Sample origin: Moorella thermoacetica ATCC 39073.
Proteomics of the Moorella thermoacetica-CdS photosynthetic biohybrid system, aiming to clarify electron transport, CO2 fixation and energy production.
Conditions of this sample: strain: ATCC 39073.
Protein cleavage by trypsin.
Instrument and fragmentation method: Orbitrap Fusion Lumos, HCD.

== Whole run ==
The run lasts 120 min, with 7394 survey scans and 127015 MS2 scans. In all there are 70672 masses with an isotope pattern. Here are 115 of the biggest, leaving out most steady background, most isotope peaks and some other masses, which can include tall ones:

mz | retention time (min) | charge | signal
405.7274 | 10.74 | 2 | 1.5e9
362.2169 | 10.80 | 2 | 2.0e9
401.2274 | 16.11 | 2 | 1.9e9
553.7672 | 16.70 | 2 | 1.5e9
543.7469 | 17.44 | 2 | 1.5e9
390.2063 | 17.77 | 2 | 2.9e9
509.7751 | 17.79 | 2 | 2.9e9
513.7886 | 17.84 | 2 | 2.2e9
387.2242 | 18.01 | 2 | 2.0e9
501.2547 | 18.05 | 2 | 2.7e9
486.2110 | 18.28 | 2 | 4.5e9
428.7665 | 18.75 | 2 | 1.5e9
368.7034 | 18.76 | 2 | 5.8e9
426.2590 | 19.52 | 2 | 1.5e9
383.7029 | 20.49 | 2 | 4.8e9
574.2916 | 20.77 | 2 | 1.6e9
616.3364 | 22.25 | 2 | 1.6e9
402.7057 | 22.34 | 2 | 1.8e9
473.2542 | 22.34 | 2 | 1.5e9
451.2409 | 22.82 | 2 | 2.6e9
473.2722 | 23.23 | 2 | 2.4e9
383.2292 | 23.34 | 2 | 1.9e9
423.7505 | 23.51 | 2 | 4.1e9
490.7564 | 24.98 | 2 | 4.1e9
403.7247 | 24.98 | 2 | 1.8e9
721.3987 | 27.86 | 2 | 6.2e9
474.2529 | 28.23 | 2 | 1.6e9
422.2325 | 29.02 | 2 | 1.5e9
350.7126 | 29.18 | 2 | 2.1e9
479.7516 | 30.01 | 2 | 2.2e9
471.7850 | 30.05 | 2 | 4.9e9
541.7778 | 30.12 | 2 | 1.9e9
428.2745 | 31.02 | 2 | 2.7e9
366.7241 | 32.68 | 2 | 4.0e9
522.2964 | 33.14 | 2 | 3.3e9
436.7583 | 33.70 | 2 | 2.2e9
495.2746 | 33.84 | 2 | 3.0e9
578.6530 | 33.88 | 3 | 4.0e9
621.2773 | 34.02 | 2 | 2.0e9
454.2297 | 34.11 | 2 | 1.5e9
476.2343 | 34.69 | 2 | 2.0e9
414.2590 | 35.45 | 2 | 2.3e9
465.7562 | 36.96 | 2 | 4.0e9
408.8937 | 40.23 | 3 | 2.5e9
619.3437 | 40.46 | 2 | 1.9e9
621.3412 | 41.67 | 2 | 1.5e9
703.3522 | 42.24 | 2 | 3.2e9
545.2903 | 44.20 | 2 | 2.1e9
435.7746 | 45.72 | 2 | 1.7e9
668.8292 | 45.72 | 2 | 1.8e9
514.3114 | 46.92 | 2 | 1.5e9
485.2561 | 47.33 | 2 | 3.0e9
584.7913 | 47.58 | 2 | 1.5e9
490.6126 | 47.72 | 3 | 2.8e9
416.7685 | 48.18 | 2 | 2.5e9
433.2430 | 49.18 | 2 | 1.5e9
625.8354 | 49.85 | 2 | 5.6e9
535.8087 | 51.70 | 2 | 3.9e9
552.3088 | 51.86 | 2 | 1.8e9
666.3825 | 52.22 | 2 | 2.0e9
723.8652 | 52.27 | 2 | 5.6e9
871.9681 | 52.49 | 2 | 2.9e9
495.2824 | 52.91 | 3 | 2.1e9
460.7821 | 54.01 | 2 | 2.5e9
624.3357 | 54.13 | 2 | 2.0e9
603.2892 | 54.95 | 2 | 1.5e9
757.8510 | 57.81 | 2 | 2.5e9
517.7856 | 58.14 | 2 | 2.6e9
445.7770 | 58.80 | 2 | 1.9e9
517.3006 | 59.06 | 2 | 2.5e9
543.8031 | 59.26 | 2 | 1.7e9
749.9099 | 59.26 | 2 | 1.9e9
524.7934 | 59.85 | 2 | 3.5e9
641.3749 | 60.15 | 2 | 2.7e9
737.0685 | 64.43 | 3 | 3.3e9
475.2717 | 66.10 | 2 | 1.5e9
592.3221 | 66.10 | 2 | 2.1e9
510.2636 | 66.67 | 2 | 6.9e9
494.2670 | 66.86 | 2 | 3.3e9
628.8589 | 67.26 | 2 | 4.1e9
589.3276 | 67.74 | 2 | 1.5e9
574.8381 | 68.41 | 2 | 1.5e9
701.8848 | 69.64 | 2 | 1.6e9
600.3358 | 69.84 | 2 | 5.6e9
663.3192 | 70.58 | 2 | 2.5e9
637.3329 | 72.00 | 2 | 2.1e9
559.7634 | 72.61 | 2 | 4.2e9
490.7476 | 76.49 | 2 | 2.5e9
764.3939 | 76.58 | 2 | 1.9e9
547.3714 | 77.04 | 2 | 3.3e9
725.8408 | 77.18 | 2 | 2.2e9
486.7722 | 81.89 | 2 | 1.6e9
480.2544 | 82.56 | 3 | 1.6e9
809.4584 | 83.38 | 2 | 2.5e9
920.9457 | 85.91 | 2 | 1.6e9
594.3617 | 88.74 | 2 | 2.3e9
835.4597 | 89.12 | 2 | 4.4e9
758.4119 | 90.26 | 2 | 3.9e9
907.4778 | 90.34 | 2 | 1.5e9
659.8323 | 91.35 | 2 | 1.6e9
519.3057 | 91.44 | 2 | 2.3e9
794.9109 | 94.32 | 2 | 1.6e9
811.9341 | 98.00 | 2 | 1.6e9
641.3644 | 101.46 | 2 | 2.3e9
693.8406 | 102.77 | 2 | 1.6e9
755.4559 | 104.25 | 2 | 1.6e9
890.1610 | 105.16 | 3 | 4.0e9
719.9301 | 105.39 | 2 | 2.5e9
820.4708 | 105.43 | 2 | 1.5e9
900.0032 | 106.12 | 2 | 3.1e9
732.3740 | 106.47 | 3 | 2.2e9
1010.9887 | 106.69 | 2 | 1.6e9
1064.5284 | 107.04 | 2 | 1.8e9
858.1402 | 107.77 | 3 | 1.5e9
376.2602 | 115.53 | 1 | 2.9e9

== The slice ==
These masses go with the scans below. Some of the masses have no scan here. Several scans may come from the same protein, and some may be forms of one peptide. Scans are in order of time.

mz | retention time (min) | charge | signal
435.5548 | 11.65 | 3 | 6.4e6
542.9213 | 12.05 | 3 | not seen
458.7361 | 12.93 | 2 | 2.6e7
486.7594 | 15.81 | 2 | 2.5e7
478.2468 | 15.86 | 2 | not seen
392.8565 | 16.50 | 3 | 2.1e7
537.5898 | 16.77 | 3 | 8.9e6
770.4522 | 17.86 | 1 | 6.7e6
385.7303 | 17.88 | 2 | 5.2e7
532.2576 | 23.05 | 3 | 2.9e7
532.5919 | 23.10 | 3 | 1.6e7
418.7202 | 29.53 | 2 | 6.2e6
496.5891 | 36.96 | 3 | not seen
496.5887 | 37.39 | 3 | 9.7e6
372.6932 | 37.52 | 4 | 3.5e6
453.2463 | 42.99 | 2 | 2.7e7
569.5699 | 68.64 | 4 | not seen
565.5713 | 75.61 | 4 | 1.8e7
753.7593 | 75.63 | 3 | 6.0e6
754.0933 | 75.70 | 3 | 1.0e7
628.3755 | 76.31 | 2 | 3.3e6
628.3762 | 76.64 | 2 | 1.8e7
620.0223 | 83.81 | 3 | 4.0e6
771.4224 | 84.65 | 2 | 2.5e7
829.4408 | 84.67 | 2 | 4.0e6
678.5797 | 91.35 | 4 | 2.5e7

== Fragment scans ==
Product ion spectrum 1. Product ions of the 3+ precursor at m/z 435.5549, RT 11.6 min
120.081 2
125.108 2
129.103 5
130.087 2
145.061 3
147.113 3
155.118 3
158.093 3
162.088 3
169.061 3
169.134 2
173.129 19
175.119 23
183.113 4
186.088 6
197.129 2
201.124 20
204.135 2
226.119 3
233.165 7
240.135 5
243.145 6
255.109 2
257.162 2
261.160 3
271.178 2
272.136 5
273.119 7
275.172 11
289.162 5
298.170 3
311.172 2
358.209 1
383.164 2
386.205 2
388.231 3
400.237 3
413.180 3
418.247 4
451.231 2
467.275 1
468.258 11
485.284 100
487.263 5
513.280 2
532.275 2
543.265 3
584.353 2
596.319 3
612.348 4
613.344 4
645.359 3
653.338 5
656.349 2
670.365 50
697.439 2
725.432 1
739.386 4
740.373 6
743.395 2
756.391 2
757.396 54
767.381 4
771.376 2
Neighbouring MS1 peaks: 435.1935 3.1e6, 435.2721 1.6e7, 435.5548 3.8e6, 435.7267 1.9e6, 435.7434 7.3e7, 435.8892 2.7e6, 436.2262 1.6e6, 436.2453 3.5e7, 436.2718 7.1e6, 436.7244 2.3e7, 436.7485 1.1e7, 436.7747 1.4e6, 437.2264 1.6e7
Peptide call: KGQGFYHPTNR [0.85]
Ion assignments:
175.119: y1
289.162: y2
487.263: y4
158.093: y1-NH3
272.136: y2-NH3
120.081: F immonium
Apparently also in the isolation window: LSGQPVNR [z=2] - b2 201.124, b4 386.205, y3 388.231, y4 485.284, y5 613.344, y6 670.365, y7 757.396

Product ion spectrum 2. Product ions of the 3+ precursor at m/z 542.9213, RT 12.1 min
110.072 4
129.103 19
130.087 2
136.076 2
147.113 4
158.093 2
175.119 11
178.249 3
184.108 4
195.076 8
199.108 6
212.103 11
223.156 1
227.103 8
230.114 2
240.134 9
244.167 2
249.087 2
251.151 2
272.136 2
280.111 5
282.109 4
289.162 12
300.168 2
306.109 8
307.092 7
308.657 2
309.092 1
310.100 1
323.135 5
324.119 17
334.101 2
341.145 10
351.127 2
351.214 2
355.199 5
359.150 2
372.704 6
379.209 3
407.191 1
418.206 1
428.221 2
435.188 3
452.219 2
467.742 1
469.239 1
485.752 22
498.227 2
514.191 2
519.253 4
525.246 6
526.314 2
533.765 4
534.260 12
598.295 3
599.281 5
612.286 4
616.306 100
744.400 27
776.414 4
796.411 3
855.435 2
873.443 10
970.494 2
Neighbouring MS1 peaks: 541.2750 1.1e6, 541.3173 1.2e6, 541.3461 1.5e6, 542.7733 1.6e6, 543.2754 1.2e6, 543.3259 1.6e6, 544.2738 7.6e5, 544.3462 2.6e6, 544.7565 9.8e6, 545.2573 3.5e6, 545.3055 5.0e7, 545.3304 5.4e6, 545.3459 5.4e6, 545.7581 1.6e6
Peptide call: M(+15.99)HLQGTM(+15.99)AINEHGR [0.60]
Ion assignments:
175.119: y1
612.286: y5
796.411: y7
158.093: y1-NH3
110.072: H immonium

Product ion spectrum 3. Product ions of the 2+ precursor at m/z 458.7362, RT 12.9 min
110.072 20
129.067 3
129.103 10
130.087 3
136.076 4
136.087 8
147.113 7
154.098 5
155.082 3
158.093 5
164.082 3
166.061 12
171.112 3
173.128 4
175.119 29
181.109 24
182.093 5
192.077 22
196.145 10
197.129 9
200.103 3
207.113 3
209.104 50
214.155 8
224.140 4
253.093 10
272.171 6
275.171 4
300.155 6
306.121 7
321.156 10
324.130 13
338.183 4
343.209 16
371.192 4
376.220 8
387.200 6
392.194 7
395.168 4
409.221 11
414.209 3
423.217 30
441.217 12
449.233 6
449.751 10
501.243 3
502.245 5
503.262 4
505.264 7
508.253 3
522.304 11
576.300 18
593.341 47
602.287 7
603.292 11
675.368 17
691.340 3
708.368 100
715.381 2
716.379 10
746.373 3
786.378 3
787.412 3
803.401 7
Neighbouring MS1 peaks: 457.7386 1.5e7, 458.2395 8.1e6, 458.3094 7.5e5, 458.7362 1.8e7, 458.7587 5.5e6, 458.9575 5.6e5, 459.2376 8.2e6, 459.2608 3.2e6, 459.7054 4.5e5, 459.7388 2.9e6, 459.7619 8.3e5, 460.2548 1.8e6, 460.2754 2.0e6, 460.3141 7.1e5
Peptide call: AHDAIAYR [0.99]
Ion assignments:
175.119: y1
338.183: y2
409.221: y3
522.304: y4
593.341: y5
708.368: y6
423.217: y7²⁺
209.104: b2
324.130: b3
395.168: b4
508.253: b5
158.093: y1-NH3
321.156: y2-NH3
392.194: y3-NH3
691.340: y6-NH3
414.209: y7-H2O²⁺
306.121: b3-H2O
181.109: a2
253.093: HD internal
300.155: DAI internal
371.192: DAIA internal
110.072: H immonium
136.076: Y immonium

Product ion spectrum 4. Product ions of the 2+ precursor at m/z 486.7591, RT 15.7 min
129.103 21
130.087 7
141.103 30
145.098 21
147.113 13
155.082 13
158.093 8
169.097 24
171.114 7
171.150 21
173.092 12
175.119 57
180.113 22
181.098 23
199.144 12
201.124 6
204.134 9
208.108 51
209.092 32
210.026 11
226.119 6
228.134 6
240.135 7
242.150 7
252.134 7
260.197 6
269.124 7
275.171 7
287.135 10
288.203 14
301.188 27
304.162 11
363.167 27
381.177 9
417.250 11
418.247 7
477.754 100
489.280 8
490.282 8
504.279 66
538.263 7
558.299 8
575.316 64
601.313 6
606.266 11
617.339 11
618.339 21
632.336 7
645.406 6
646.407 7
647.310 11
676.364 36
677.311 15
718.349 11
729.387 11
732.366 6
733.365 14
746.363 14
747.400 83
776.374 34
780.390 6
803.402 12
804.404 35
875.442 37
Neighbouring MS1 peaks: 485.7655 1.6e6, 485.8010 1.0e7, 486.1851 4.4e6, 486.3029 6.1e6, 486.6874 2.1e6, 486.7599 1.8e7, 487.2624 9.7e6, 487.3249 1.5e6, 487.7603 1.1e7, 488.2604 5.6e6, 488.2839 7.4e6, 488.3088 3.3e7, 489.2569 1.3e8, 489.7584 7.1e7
Peptide call: QPATASIER [0.99]
Ion assignments:
175.119: y1
304.162: y2
417.250: y3
504.279: y4
575.316: y5
676.364: y6
747.400: y7
226.119: b2
158.093: y1-NH3
287.135: y2-NH3
729.387: y7-H2O
208.108: b2-H2O
209.092: b2-NH3
381.177: b4-NH3
538.263: b6-H2O
780.390: b8-H2O
477.754: precursor-H2O²⁺
141.103: PA-CO internal
145.098: AT-CO internal
155.082: AT-H2O internal
169.097: PA internal
173.092: AT internal
201.124: SI internal

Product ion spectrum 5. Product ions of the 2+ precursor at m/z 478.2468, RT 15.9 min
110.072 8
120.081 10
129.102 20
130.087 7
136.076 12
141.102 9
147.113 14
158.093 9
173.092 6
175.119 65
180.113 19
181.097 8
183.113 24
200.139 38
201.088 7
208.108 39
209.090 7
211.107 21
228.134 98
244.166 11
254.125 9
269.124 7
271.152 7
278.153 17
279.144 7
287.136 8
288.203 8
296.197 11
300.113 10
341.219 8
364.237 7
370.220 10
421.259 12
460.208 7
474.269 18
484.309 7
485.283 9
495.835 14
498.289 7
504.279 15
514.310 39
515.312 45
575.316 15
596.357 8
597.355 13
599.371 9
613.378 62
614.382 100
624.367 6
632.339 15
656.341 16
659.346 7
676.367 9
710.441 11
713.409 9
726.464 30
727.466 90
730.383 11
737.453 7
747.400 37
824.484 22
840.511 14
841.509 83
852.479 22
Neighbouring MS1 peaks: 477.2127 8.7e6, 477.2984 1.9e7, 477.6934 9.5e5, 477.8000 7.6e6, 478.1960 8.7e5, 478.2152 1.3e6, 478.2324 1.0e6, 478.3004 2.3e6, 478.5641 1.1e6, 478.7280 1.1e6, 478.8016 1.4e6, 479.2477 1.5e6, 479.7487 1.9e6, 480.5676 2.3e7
Compared with scan 4, the neutral mass is about 17.02 Da lighter. The peaks in common include scan 4's y1, y4, y5, y6 and y7. Shifted by that mass: that scan's b2 to 209.090.
Peptide call: (-17.03)-QPATASIER [0.90]
Ion assignments:
175.119: y1
504.279: y4
575.316: y5
676.367: y6
747.400: y7
209.090: b2
158.093: y1-NH3
287.136: y2-NH3
181.097: a2
Apparently also in the isolation window: INIVNRPK [z=2] - y1 147.113, b2 228.134, y2 244.166, b3 341.219, y4 514.310, y5 613.378, y6 726.464, y7 840.511

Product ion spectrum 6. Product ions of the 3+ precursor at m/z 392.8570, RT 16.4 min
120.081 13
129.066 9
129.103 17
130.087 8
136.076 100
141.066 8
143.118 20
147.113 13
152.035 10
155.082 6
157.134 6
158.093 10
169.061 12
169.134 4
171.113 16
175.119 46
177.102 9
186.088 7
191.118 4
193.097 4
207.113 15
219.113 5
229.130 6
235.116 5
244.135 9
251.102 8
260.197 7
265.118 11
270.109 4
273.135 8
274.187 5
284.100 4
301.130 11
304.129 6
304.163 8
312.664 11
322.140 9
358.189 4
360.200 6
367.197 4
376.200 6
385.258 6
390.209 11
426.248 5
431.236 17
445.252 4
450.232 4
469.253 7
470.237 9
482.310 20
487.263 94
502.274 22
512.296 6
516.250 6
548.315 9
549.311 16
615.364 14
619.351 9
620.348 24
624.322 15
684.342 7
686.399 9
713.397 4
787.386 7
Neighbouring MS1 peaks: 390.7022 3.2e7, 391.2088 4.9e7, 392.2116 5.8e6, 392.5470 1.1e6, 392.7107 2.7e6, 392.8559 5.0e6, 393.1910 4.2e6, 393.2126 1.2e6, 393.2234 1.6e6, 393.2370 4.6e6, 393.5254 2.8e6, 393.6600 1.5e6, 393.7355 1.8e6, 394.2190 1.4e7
Peptide call: GQGFYHPTNR [0.99]
Ion assignments:
175.119: y1
390.209: y3
487.263: y4
244.135: y4²⁺
624.322: y5
312.664: y5²⁺
787.386: y6
186.088: b2
469.253: y4-H2O
470.237: y4-NH3
169.061: b2-NH3
158.093: a2
273.135: YH-CO internal
301.130: YH internal
120.081: F immonium
136.076: Y immonium
Apparently also in the isolation window: VALAAGAGR [z=2] - b2 171.113, y4 360.200, y5 431.236, y6 502.274, y8 686.399

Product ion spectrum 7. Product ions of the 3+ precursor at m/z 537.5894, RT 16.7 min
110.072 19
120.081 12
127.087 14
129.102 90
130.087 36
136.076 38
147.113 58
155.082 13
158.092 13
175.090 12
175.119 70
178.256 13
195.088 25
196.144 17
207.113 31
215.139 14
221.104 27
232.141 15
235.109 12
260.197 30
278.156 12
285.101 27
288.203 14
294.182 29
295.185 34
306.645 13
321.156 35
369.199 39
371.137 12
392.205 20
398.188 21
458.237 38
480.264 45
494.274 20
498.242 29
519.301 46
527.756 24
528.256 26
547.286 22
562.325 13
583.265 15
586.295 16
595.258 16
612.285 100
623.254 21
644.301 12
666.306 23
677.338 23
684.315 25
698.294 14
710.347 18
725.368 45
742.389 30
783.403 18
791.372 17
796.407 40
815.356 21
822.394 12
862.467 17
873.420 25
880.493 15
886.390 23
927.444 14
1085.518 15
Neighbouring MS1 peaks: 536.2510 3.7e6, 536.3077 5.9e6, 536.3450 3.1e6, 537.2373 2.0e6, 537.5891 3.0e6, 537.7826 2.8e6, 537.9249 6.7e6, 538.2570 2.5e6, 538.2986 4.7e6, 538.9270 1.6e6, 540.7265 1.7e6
Peptide call: M(+15.99)HLQGTMAINEHGR [0.99]
Ion assignments:
175.119: y1
232.141: y2
369.199: y3
498.242: y4
612.285: y5
306.645: y5²⁺
725.368: y6
796.407: y7
927.444: y8
1085.518: y10
285.101: b2
398.188: b3
583.265: b5
684.315: b6
815.356: b7
886.390: b8
158.092: y1-NH3
595.258: y5-NH3
221.104: b2-CH4SO
666.306: b6-H2O
822.394: b8-CH4SO
110.072: H immonium

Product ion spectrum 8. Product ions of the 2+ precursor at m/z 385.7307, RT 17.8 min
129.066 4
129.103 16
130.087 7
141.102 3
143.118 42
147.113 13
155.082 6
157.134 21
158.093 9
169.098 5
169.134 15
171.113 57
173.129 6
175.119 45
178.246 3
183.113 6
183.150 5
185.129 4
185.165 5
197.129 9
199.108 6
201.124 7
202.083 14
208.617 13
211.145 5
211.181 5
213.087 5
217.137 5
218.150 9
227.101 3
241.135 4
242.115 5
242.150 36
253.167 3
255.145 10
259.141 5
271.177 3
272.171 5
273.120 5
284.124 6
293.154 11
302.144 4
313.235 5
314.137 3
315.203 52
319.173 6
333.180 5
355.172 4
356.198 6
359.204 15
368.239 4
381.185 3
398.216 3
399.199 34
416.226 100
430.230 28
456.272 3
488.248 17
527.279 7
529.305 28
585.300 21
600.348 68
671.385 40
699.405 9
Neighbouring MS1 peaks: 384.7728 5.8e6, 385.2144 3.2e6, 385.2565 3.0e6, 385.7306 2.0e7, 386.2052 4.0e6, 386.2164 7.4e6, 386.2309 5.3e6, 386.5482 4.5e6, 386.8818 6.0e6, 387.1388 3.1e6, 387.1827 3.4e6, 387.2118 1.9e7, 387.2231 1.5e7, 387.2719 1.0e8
Peptide call: VAALPGSR [0.99]
Ion assignments:
175.119: y1
319.173: y3
416.226: y4
208.617: y4²⁺
600.348: y6
671.385: y7
171.113: b2
242.150: b3
158.093: y1-NH3
302.144: y3-NH3
398.216: y4-H2O
399.199: y4-NH3
143.118: a2
155.082: PG internal
157.134: AL-CO internal
183.150: LP-CO internal
185.129: AL internal
211.145: LP internal
242.115: PGS internal

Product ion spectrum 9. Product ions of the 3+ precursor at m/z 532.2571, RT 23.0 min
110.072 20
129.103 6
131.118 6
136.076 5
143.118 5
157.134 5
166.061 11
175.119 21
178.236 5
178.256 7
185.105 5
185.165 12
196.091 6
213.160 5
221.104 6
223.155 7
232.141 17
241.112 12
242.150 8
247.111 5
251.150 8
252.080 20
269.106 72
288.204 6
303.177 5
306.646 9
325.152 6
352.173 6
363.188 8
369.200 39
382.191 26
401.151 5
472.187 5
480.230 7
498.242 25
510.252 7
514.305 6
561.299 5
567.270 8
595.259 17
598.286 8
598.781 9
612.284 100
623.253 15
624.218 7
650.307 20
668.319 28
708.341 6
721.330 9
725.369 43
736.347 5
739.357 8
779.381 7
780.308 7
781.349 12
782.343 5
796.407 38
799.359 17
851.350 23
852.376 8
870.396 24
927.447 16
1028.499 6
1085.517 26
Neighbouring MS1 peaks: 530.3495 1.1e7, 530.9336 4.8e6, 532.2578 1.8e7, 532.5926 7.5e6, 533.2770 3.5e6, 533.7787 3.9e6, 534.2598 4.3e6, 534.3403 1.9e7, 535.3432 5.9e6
Against scan 7, this peptide measures about 16.00 Da lighter. Recurring here: that scan's y3, y4, y5, y5²⁺, y6, y7, y8 and y10. Shifted by that mass: scan 7's b2 to 269.106, b3 to 382.191, b5 to 567.270, b6 to 668.319, b7 to 799.359.
Peptide call: MHLQGTMAINEHGR [0.99]
Ion assignments:
175.119: y1
232.141: y2
369.200: y3
185.105: y3²⁺
498.242: y4
612.284: y5
306.646: y5²⁺
725.369: y6
363.188: y6²⁺
796.407: y7
927.447: y8
1028.499: y9
1085.517: y10
269.106: b2
382.191: b3
510.252: b4
567.270: b5
668.319: b6
799.359: b7
870.396: b8
352.173: y3-NH3
480.230: y4-H2O
595.259: y5-NH3
708.341: y6-NH3
779.381: y7-NH3
598.286: y11-H2O²⁺
598.781: y11-NH3²⁺
650.307: b6-H2O
781.349: b7-H2O
241.112: a2
223.155: HL-CO internal
242.150: LQ internal
251.150: HL internal
110.072: H immonium

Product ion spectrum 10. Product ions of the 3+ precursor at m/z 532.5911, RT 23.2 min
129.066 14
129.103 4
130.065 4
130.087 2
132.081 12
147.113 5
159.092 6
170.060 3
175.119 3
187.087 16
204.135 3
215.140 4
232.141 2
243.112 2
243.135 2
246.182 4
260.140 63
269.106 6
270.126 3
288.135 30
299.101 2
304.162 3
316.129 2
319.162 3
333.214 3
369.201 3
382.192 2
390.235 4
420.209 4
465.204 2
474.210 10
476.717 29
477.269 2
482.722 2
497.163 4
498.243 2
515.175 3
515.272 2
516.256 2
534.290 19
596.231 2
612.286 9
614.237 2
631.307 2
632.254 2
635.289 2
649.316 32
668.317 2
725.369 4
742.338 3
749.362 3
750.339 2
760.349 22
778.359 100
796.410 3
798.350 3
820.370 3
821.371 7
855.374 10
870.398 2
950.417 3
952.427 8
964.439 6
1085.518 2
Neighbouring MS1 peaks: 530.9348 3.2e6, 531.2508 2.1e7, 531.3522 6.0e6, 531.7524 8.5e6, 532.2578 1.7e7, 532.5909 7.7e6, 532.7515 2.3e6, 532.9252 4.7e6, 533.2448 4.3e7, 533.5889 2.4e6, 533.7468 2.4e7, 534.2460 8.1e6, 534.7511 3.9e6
Peptide call: MHLQGTMAINEHGR via the M+1 peak [0.90]
Ion assignments:
175.119: y1
232.141: y2
369.201: y3
498.243: y4
612.286: y5
725.369: y6
796.410: y7
1085.518: y10
269.106: b2
382.192: b3
668.317: b6
870.398: b8

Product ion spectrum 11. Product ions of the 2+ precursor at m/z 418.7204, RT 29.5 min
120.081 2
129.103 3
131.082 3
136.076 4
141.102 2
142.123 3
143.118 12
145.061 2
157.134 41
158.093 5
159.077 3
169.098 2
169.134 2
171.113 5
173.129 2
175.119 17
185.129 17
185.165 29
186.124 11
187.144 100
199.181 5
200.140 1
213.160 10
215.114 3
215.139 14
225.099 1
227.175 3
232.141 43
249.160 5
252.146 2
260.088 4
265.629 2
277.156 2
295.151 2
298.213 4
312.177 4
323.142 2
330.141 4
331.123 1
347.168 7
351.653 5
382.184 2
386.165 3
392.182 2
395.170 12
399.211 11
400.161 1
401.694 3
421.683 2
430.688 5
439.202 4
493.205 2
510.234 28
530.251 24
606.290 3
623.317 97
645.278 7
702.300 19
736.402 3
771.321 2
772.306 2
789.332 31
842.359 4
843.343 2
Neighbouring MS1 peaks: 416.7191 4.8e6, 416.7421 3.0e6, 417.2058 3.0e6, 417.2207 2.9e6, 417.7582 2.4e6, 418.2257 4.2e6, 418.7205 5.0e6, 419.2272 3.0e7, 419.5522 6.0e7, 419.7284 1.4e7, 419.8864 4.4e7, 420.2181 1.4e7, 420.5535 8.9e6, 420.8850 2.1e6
Peptide call: no peptide assigned
Some peaks fit a peptide that may have been co-isolated: ALLVASGDMSHR [z=3] - y1 175.119, b2 185.129, b3 298.213, y2 312.177, y3 399.211, y4 530.251, y5 645.278, y6 702.300, y7 789.332

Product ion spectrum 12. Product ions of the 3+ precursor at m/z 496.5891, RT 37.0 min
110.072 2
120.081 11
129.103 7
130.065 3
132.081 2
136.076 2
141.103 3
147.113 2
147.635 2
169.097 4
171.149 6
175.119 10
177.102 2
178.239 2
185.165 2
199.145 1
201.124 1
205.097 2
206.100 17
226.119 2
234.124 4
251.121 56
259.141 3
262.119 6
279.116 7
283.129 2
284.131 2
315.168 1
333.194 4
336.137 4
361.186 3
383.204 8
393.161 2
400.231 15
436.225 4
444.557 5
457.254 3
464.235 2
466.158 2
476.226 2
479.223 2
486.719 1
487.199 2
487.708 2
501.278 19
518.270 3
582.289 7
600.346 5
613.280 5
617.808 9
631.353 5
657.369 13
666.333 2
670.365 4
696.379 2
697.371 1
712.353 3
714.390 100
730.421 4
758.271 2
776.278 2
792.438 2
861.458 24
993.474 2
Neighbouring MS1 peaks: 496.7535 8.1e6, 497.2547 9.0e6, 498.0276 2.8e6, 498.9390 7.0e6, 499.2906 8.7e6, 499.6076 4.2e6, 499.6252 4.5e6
Peptide call: GVPAGLGSHVHWDR [0.90]
Ion assignments:
175.119: y1
476.226: y3
613.280: y4
712.353: y5
993.474: y8
582.289: y10²⁺
617.808: y11²⁺
666.333: y12²⁺
444.557: y12³⁺
129.103: a2
110.072: H immonium
Apparently also in the isolation window: NFVLGQTGR [z=2] - b2 262.119, b3 361.186, y5 518.270, y6 631.353, y7 730.421

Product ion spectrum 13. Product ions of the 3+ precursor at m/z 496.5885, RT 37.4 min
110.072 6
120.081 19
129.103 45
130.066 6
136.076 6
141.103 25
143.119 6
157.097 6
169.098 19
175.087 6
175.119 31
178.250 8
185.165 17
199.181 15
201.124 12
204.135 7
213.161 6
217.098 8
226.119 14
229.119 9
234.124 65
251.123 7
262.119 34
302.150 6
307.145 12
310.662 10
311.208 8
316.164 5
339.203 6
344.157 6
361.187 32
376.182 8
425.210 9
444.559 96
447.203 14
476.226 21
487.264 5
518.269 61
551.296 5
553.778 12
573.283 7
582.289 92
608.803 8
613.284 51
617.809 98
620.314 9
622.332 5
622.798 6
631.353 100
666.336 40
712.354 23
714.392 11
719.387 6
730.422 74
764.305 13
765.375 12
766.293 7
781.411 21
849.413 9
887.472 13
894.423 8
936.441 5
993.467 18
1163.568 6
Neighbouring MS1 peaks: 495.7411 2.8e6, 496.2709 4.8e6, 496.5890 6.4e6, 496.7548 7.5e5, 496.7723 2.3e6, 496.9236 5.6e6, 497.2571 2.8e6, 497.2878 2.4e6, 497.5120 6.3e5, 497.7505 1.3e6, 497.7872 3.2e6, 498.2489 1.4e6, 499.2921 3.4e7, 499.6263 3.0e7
The same precursor as scan 12 and at about the same time. The peaks in common include that scan's y3, y4, y5, y8, y10²⁺, y11²⁺, y12²⁺ and y12³⁺.
Peptide call: GVPAGLGSHVHWDR [0.99]
Ion assignments:
175.119: y1
476.226: y3
613.284: y4
307.145: y4²⁺
712.354: y5
849.413: y6
425.210: y6²⁺
936.441: y7
993.467: y8
553.778: y9²⁺
1163.568: y10
582.289: y10²⁺
617.809: y11²⁺
666.336: y12²⁺
444.559: y12³⁺
157.097: b2
573.283: y10-H2O²⁺
608.803: y11-H2O²⁺
129.103: a2
226.119: PAG internal
339.203: PAGL internal
110.072: H immonium
Apparently also in the isolation window: NFVLGQTGR [z=2] - b2 262.119, b3 361.187, y5 518.269, y6 631.353, y7 730.422

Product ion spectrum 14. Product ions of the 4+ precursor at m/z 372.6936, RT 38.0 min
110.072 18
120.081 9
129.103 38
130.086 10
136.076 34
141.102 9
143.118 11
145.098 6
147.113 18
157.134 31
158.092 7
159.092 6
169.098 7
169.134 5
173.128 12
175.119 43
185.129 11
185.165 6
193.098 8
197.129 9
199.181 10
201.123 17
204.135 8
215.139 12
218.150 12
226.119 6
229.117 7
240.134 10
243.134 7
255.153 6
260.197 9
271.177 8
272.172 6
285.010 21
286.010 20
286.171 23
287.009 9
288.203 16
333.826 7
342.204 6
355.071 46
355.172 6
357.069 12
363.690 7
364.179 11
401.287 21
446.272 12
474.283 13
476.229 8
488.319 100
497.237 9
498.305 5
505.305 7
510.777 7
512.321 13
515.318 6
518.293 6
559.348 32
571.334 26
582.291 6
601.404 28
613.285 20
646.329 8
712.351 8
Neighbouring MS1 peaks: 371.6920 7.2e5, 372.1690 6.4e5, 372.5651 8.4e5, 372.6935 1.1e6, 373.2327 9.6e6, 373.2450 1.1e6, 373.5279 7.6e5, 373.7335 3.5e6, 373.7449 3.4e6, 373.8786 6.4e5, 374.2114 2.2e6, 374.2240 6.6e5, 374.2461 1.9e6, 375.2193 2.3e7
The same neutral mass as scan 12, in a different charge state. The peaks in common include scan 12's y1, y3, y4, y5 and y10²⁺.
Peptide call: GVPAGLGSHVHWDR [0.90]
Ion assignments:
175.119: y1
476.229: y3
613.285: y4
712.351: y5
497.237: y8²⁺
582.291: y10²⁺
158.092: y1-NH3
129.103: a2
110.072: H immonium
159.092: W immonium

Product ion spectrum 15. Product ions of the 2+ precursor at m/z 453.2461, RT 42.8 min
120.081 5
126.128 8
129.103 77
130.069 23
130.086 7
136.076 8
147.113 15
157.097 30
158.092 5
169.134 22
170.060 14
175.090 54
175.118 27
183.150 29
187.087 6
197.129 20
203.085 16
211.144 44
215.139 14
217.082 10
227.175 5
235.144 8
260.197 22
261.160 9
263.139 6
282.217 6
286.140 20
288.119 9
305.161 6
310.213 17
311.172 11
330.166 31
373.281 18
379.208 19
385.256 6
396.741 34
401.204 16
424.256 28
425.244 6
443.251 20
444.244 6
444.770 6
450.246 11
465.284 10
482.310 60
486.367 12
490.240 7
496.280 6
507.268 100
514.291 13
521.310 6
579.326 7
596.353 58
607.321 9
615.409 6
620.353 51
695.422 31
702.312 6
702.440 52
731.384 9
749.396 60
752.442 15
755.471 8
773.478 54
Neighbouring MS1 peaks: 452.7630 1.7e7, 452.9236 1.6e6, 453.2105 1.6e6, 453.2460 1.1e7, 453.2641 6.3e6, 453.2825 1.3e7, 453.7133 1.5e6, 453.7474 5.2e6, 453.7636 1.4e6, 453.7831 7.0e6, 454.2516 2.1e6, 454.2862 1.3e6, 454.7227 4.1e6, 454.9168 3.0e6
Peptide call: GVEIGAGFR [0.99]
Ion assignments:
175.118: y1
379.208: y3
450.246: y4
507.268: y5
620.353: y6
749.396: y7
157.097: b2
286.140: b3
158.092: y1-NH3
305.161: y2-NH3
490.240: y5-NH3
129.103: a2
444.244: precursor-H2O²⁺
120.081: F immonium
Apparently also in the isolation window: MASEILLK [z=2] - y1 147.113, b2 203.085, y2 260.197, y3 373.281, y4 486.367, y5 615.409, y6 702.440, y7 773.478

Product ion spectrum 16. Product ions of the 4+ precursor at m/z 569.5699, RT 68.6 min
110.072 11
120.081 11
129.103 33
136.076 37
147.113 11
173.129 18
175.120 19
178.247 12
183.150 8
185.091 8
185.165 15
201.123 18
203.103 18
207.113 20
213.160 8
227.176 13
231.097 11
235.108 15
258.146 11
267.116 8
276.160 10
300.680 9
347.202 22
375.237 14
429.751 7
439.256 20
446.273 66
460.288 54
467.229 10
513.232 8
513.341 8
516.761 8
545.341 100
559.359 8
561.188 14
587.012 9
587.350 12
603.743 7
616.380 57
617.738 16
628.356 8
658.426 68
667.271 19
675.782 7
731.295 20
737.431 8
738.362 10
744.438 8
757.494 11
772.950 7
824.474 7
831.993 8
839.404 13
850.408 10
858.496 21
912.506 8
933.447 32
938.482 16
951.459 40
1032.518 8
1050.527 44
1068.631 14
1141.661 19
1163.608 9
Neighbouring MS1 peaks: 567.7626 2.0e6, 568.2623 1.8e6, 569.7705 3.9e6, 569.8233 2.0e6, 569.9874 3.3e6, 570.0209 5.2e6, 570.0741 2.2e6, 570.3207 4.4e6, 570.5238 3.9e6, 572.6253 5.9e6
Peptide call: AAM(+15.99)KPIPTLMHPLPSVDLVTK [0.55]
Ion assignments:
147.113: y1
858.496: y8
429.751: y8²⁺
1068.631: y10
824.474: y15²⁺
628.356: b6
129.103: y1-H2O
110.072: H immonium
Apparently also in the isolation window: YAGFKPDATVIVATVR [z=3] - y1 175.120, b2 235.108, y3 375.237, y4 446.273, y5 545.341, y6 658.426, y7 757.494, b8 850.408, b9 951.459, b10 1050.527, y11 1141.661, b11 1163.608

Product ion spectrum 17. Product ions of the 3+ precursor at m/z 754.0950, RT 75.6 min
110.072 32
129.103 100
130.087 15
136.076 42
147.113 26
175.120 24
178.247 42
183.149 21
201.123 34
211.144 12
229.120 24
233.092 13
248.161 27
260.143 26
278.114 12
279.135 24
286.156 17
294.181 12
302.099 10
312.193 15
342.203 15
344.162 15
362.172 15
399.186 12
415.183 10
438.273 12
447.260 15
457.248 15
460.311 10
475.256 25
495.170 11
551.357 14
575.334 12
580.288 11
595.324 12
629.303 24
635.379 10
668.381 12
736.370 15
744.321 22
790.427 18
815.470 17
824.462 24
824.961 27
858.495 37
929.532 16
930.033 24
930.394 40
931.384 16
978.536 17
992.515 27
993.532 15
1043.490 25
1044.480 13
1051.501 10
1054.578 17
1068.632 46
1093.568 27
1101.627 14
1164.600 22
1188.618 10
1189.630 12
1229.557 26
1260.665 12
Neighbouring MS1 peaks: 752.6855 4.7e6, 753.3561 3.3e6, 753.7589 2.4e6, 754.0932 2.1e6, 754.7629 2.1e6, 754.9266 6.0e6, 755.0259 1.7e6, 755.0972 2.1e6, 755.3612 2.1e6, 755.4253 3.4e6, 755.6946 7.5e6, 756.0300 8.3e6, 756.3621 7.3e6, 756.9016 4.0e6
Peptide call: AAMKPIPTLMHPLPSVDLVTK via the M+1 peak [0.90]
Ion assignments:
147.113: y1
248.161: y2
460.311: y4
858.495: y8
1068.632: y10
824.462: y15²⁺
929.532: y17²⁺
1054.578: b10
129.103: y1-H2O
130.087: y1-NH3
595.324: b6-NH3
294.181: IPT-H2O internal
312.193: IPT internal
399.186: PSVD internal
110.072: H immonium
824.961: y15²⁺ M+1
930.033: y17²⁺ M+1

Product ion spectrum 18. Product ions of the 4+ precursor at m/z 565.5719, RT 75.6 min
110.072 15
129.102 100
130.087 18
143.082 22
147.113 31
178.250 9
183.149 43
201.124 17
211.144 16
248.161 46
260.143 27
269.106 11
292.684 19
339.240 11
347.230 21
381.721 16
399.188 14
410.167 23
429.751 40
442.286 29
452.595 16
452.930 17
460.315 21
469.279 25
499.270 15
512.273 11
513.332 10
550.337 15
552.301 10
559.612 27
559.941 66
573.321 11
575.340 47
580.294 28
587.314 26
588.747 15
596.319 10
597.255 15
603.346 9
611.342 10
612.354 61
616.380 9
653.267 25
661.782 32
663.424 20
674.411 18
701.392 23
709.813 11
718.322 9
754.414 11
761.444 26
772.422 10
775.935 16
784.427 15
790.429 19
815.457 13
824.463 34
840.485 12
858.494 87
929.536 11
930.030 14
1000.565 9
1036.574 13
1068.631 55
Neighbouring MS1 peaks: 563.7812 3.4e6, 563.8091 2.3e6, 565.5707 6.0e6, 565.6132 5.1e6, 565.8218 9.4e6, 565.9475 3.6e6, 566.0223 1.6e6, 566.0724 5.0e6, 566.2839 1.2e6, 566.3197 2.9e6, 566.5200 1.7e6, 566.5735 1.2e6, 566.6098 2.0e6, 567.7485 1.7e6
Peptide call: AAMKPIPTLMHPLPSVDLVTK [0.99]
Ion assignments:
147.113: y1
248.161: y2
347.230: y3
460.315: y4
575.340: y5
674.411: y6
761.444: y7
858.494: y8
429.751: y8²⁺
1068.631: y10
603.346: y11²⁺
775.935: y14²⁺
824.463: y15²⁺
929.536: y17²⁺
143.082: b2
499.270: b5
612.354: b6
596.319: b11²⁺
701.392: b13²⁺
129.102: y1-H2O
130.087: y1-NH3
840.485: y8-H2O
815.457: y15-H2O²⁺
1036.574: b10-H2O
587.314: b11-H2O²⁺
784.427: b15-H2O²⁺
183.149: PI-CO internal
201.124: VT internal
211.144: PI internal
260.143: MK internal
269.106: MH internal
339.240: KPI internal
399.188: PSVD internal
512.273: PSVDL internal
580.294: PTLMH internal
611.342: PSVDLV internal
110.072: H immonium
930.030: y17²⁺ M+1

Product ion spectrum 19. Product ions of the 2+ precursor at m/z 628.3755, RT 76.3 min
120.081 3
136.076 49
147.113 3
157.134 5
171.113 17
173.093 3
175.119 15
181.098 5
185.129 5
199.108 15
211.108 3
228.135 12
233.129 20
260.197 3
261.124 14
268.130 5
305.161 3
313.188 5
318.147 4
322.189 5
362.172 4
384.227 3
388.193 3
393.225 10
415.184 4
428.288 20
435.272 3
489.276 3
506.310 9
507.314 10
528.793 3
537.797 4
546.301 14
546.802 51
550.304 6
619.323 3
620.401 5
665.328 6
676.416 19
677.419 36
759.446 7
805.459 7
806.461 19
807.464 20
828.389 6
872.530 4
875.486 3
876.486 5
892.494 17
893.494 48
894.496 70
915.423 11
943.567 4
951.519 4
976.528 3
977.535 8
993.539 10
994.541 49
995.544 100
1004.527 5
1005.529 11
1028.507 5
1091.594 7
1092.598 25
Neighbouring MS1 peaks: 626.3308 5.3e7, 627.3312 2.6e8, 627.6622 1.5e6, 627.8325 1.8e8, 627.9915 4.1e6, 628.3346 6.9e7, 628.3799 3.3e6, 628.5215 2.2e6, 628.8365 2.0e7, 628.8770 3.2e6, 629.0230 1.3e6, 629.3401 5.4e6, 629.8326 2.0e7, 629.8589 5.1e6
Peptide call: LAQALMSIPAIK [0.90]
Ion assignments:
147.113: y1
260.197: y2
428.288: y4
759.446: y7
872.530: y8
943.567: y9
185.129: b2
313.188: b3
384.227: b4
157.134: a2
Apparently also in the isolation window: YPTSEGLLAFR [z=2] - y1 175.119, b2 261.124, y2 322.189, b3 362.172, y3 393.225, y4 506.310, y6 676.416, y7 805.459, y8 892.494, y9 993.539

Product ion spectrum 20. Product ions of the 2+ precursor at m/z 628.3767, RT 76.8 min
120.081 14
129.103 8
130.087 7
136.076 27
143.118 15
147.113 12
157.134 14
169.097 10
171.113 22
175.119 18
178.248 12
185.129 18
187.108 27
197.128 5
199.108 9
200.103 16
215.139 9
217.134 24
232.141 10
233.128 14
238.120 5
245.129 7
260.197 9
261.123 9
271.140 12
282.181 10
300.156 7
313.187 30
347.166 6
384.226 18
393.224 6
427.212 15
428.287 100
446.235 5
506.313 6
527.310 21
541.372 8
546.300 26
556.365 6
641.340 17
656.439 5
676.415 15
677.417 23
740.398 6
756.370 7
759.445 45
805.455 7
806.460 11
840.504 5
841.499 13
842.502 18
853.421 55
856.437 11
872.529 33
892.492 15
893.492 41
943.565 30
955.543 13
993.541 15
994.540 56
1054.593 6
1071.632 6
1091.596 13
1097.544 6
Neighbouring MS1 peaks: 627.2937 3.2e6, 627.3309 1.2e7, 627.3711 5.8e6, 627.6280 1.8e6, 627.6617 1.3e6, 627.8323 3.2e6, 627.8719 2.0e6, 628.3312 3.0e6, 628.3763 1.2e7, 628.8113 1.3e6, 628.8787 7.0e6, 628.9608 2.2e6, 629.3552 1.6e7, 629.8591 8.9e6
Same precursor as scan 19 and at about the same time. Recurring here: scan 19's b3, b4, y1, y2, y4, y7, y8 and y9.
Peptide call: LAQALMSIPAIK [0.99]
Ion assignments:
147.113: y1
260.197: y2
428.287: y4
541.372: y5
759.445: y7
872.529: y8
943.565: y9
1071.632: y10
185.129: b2
313.187: b3
384.226: b4
129.103: y1-H2O
130.087: y1-NH3
1054.593: y10-NH3
527.310: y10-H2O²⁺
157.134: a2
271.140: AQA internal
282.181: IPA internal
Apparently also in the isolation window: YPTSEGLLAFR [z=2] - y1 175.119, b2 261.123, y3 393.224, y4 506.313, y6 676.415, y7 805.455, y8 892.492, y9 993.541

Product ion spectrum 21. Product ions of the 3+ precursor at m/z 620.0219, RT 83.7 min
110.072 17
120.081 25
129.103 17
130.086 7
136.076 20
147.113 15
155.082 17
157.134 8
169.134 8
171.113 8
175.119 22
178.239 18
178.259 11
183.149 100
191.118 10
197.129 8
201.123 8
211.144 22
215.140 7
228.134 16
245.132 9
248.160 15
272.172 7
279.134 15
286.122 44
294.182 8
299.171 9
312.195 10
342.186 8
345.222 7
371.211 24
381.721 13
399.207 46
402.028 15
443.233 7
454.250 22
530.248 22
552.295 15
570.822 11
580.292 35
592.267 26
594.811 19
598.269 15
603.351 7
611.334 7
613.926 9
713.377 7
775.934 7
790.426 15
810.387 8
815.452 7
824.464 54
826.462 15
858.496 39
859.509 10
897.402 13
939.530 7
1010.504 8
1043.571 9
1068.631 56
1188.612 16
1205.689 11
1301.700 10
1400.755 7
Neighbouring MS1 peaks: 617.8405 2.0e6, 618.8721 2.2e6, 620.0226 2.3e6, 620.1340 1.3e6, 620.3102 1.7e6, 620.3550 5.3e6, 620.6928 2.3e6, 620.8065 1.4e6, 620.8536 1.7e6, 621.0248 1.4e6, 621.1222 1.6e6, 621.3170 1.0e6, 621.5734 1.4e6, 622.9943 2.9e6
Compared with scan 18, the neutral mass is about 401.21 Da lighter. Recurring here: that scan's y1, y2, y8, y10, y11²⁺, y14²⁺ and y15²⁺. Shifted by that mass: that scan's b6 to 211.144 (b2 here).
Peptide call: PIPTLMHPLPSVDLVTK [0.90]
Ion assignments:
147.113: y1
248.160: y2
858.496: y8
1068.631: y10
1205.689: y11
603.351: y11²⁺
775.934: y14²⁺
824.464: y15²⁺
211.144: b2
790.426: b7
129.103: y1-H2O
130.086: y1-NH3
815.452: y15-H2O²⁺
183.149: a2
443.233: PTLM internal
580.292: PTLMH internal
110.072: H immonium

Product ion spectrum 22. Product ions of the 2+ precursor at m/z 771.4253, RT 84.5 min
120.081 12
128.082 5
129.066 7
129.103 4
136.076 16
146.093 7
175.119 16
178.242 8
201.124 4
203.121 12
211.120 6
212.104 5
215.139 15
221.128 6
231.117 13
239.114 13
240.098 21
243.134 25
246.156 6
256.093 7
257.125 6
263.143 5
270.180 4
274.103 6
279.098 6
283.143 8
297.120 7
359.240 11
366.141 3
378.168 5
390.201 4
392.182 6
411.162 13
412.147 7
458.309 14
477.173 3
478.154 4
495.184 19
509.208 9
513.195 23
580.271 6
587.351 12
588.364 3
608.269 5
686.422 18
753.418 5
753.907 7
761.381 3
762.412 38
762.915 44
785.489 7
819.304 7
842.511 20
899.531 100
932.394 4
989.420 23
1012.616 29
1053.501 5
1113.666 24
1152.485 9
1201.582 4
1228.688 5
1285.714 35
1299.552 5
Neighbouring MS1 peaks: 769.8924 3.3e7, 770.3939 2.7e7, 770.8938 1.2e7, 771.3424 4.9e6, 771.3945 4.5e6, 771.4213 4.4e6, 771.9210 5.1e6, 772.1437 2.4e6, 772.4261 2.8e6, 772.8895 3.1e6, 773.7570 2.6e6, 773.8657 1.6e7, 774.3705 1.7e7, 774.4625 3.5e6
Peptide call: QQGDTLGGVVEVLAR [0.90]
Ion assignments:
175.119: y1
246.156: y2
359.240: y3
458.309: y4
587.351: y5
686.422: y6
785.489: y7
842.511: y8
899.531: y9
1012.616: y10
1113.666: y11
1228.688: y12
1285.714: y13
257.125: b2
239.114: b2-H2O
240.098: b2-NH3
297.120: b3-NH3
411.162: b4-H2O
412.147: b4-NH3
513.195: b5-NH3
762.412: precursor-H2O²⁺
215.139: TL internal
256.093: GDT-H2O internal
274.103: GDT internal
762.915: precursor-H2O²⁺ M+1

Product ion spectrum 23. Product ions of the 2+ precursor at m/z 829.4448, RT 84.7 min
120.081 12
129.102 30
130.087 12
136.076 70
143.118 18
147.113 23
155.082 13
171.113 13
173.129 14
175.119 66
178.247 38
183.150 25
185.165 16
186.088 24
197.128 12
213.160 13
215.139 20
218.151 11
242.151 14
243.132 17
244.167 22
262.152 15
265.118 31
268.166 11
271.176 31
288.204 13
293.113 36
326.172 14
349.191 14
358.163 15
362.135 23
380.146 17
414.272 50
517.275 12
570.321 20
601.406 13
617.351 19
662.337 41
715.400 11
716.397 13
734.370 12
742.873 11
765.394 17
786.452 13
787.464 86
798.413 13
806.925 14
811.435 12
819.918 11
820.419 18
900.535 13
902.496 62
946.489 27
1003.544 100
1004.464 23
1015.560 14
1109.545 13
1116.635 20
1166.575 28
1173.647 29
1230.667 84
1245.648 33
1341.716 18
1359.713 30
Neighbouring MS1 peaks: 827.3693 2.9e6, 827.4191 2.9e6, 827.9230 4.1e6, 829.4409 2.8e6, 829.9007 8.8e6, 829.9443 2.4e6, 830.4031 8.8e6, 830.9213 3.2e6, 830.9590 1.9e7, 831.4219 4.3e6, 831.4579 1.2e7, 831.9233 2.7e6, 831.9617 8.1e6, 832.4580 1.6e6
Peptide call: AGGLEGGLTN(+0.98)GETLVLR [0.99]
Ion assignments:
175.119: y1
288.204: y2
601.406: y5
787.464: y7
902.496: y8
1003.544: y9
1116.635: y10
1173.647: y11
1230.667: y12
1359.713: y13
186.088: b3
271.176: y2-NH3
1341.716: y13-H2O

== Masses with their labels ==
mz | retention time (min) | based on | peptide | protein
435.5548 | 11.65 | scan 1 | KGQGFYHPTNR | aroC
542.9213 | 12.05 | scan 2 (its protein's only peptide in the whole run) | M(+15.99)HLQGTM(+15.99)AINEHGR (uncertain) | lysA, if the peptide is right (rests on one peptide)
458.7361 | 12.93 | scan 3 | AHDAIAYR | aroC
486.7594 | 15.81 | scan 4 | QPATASIER | aroC
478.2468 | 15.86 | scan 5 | (-17.03)-QPATASIER | aroC
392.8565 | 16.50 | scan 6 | GQGFYHPTNR | aroC
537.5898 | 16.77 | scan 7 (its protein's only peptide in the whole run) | M(+15.99)HLQGTMAINEHGR | lysA (rests on one peptide)
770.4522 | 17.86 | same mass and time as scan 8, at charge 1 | VAALPGSR | aroC
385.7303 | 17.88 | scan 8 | VAALPGSR | aroC
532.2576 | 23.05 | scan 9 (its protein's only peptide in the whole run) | MHLQGTMAINEHGR | lysA (rests on one peptide)
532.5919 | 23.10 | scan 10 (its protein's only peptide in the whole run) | MHLQGTMAINEHGR via the M+1 peak | lysA (rests on one peptide)
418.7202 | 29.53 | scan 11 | not assigned | -
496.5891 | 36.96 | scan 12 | GVPAGLGSHVHWDR | aroC
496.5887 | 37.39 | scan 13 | GVPAGLGSHVHWDR | aroC
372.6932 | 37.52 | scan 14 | GVPAGLGSHVHWDR | aroC
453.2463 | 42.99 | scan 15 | GVEIGAGFR | aroC
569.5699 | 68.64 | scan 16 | AAM(+15.99)KPIPTLMHPLPSVDLVTK (uncertain) | aroC, if the peptide is right
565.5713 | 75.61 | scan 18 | AAMKPIPTLMHPLPSVDLVTK | aroC
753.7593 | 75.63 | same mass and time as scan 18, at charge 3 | AAMKPIPTLMHPLPSVDLVTK | aroC
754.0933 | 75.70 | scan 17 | AAMKPIPTLMHPLPSVDLVTK via the M+1 peak | aroC
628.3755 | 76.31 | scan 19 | LAQALMSIPAIK | aroC
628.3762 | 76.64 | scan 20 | LAQALMSIPAIK | aroC
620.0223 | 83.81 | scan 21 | PIPTLMHPLPSVDLVTK | aroC
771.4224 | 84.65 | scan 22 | QQGDTLGGVVEVLAR | aroC
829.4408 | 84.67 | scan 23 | AGGLEGGLTN(+0.98)GETLVLR | aroC
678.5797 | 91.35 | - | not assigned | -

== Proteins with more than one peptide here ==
- Scans 1, 3, 4, 5, 6, 8, 12, 13, 14, 15, 17, 18, 19, 20, 21, 22 and 23: 12 peptides of Chorismate synthase (aroC, Q2RI73). These scans cover residues 204-232 and 238-332 of its 383 residues. Scan 16 may belong here too.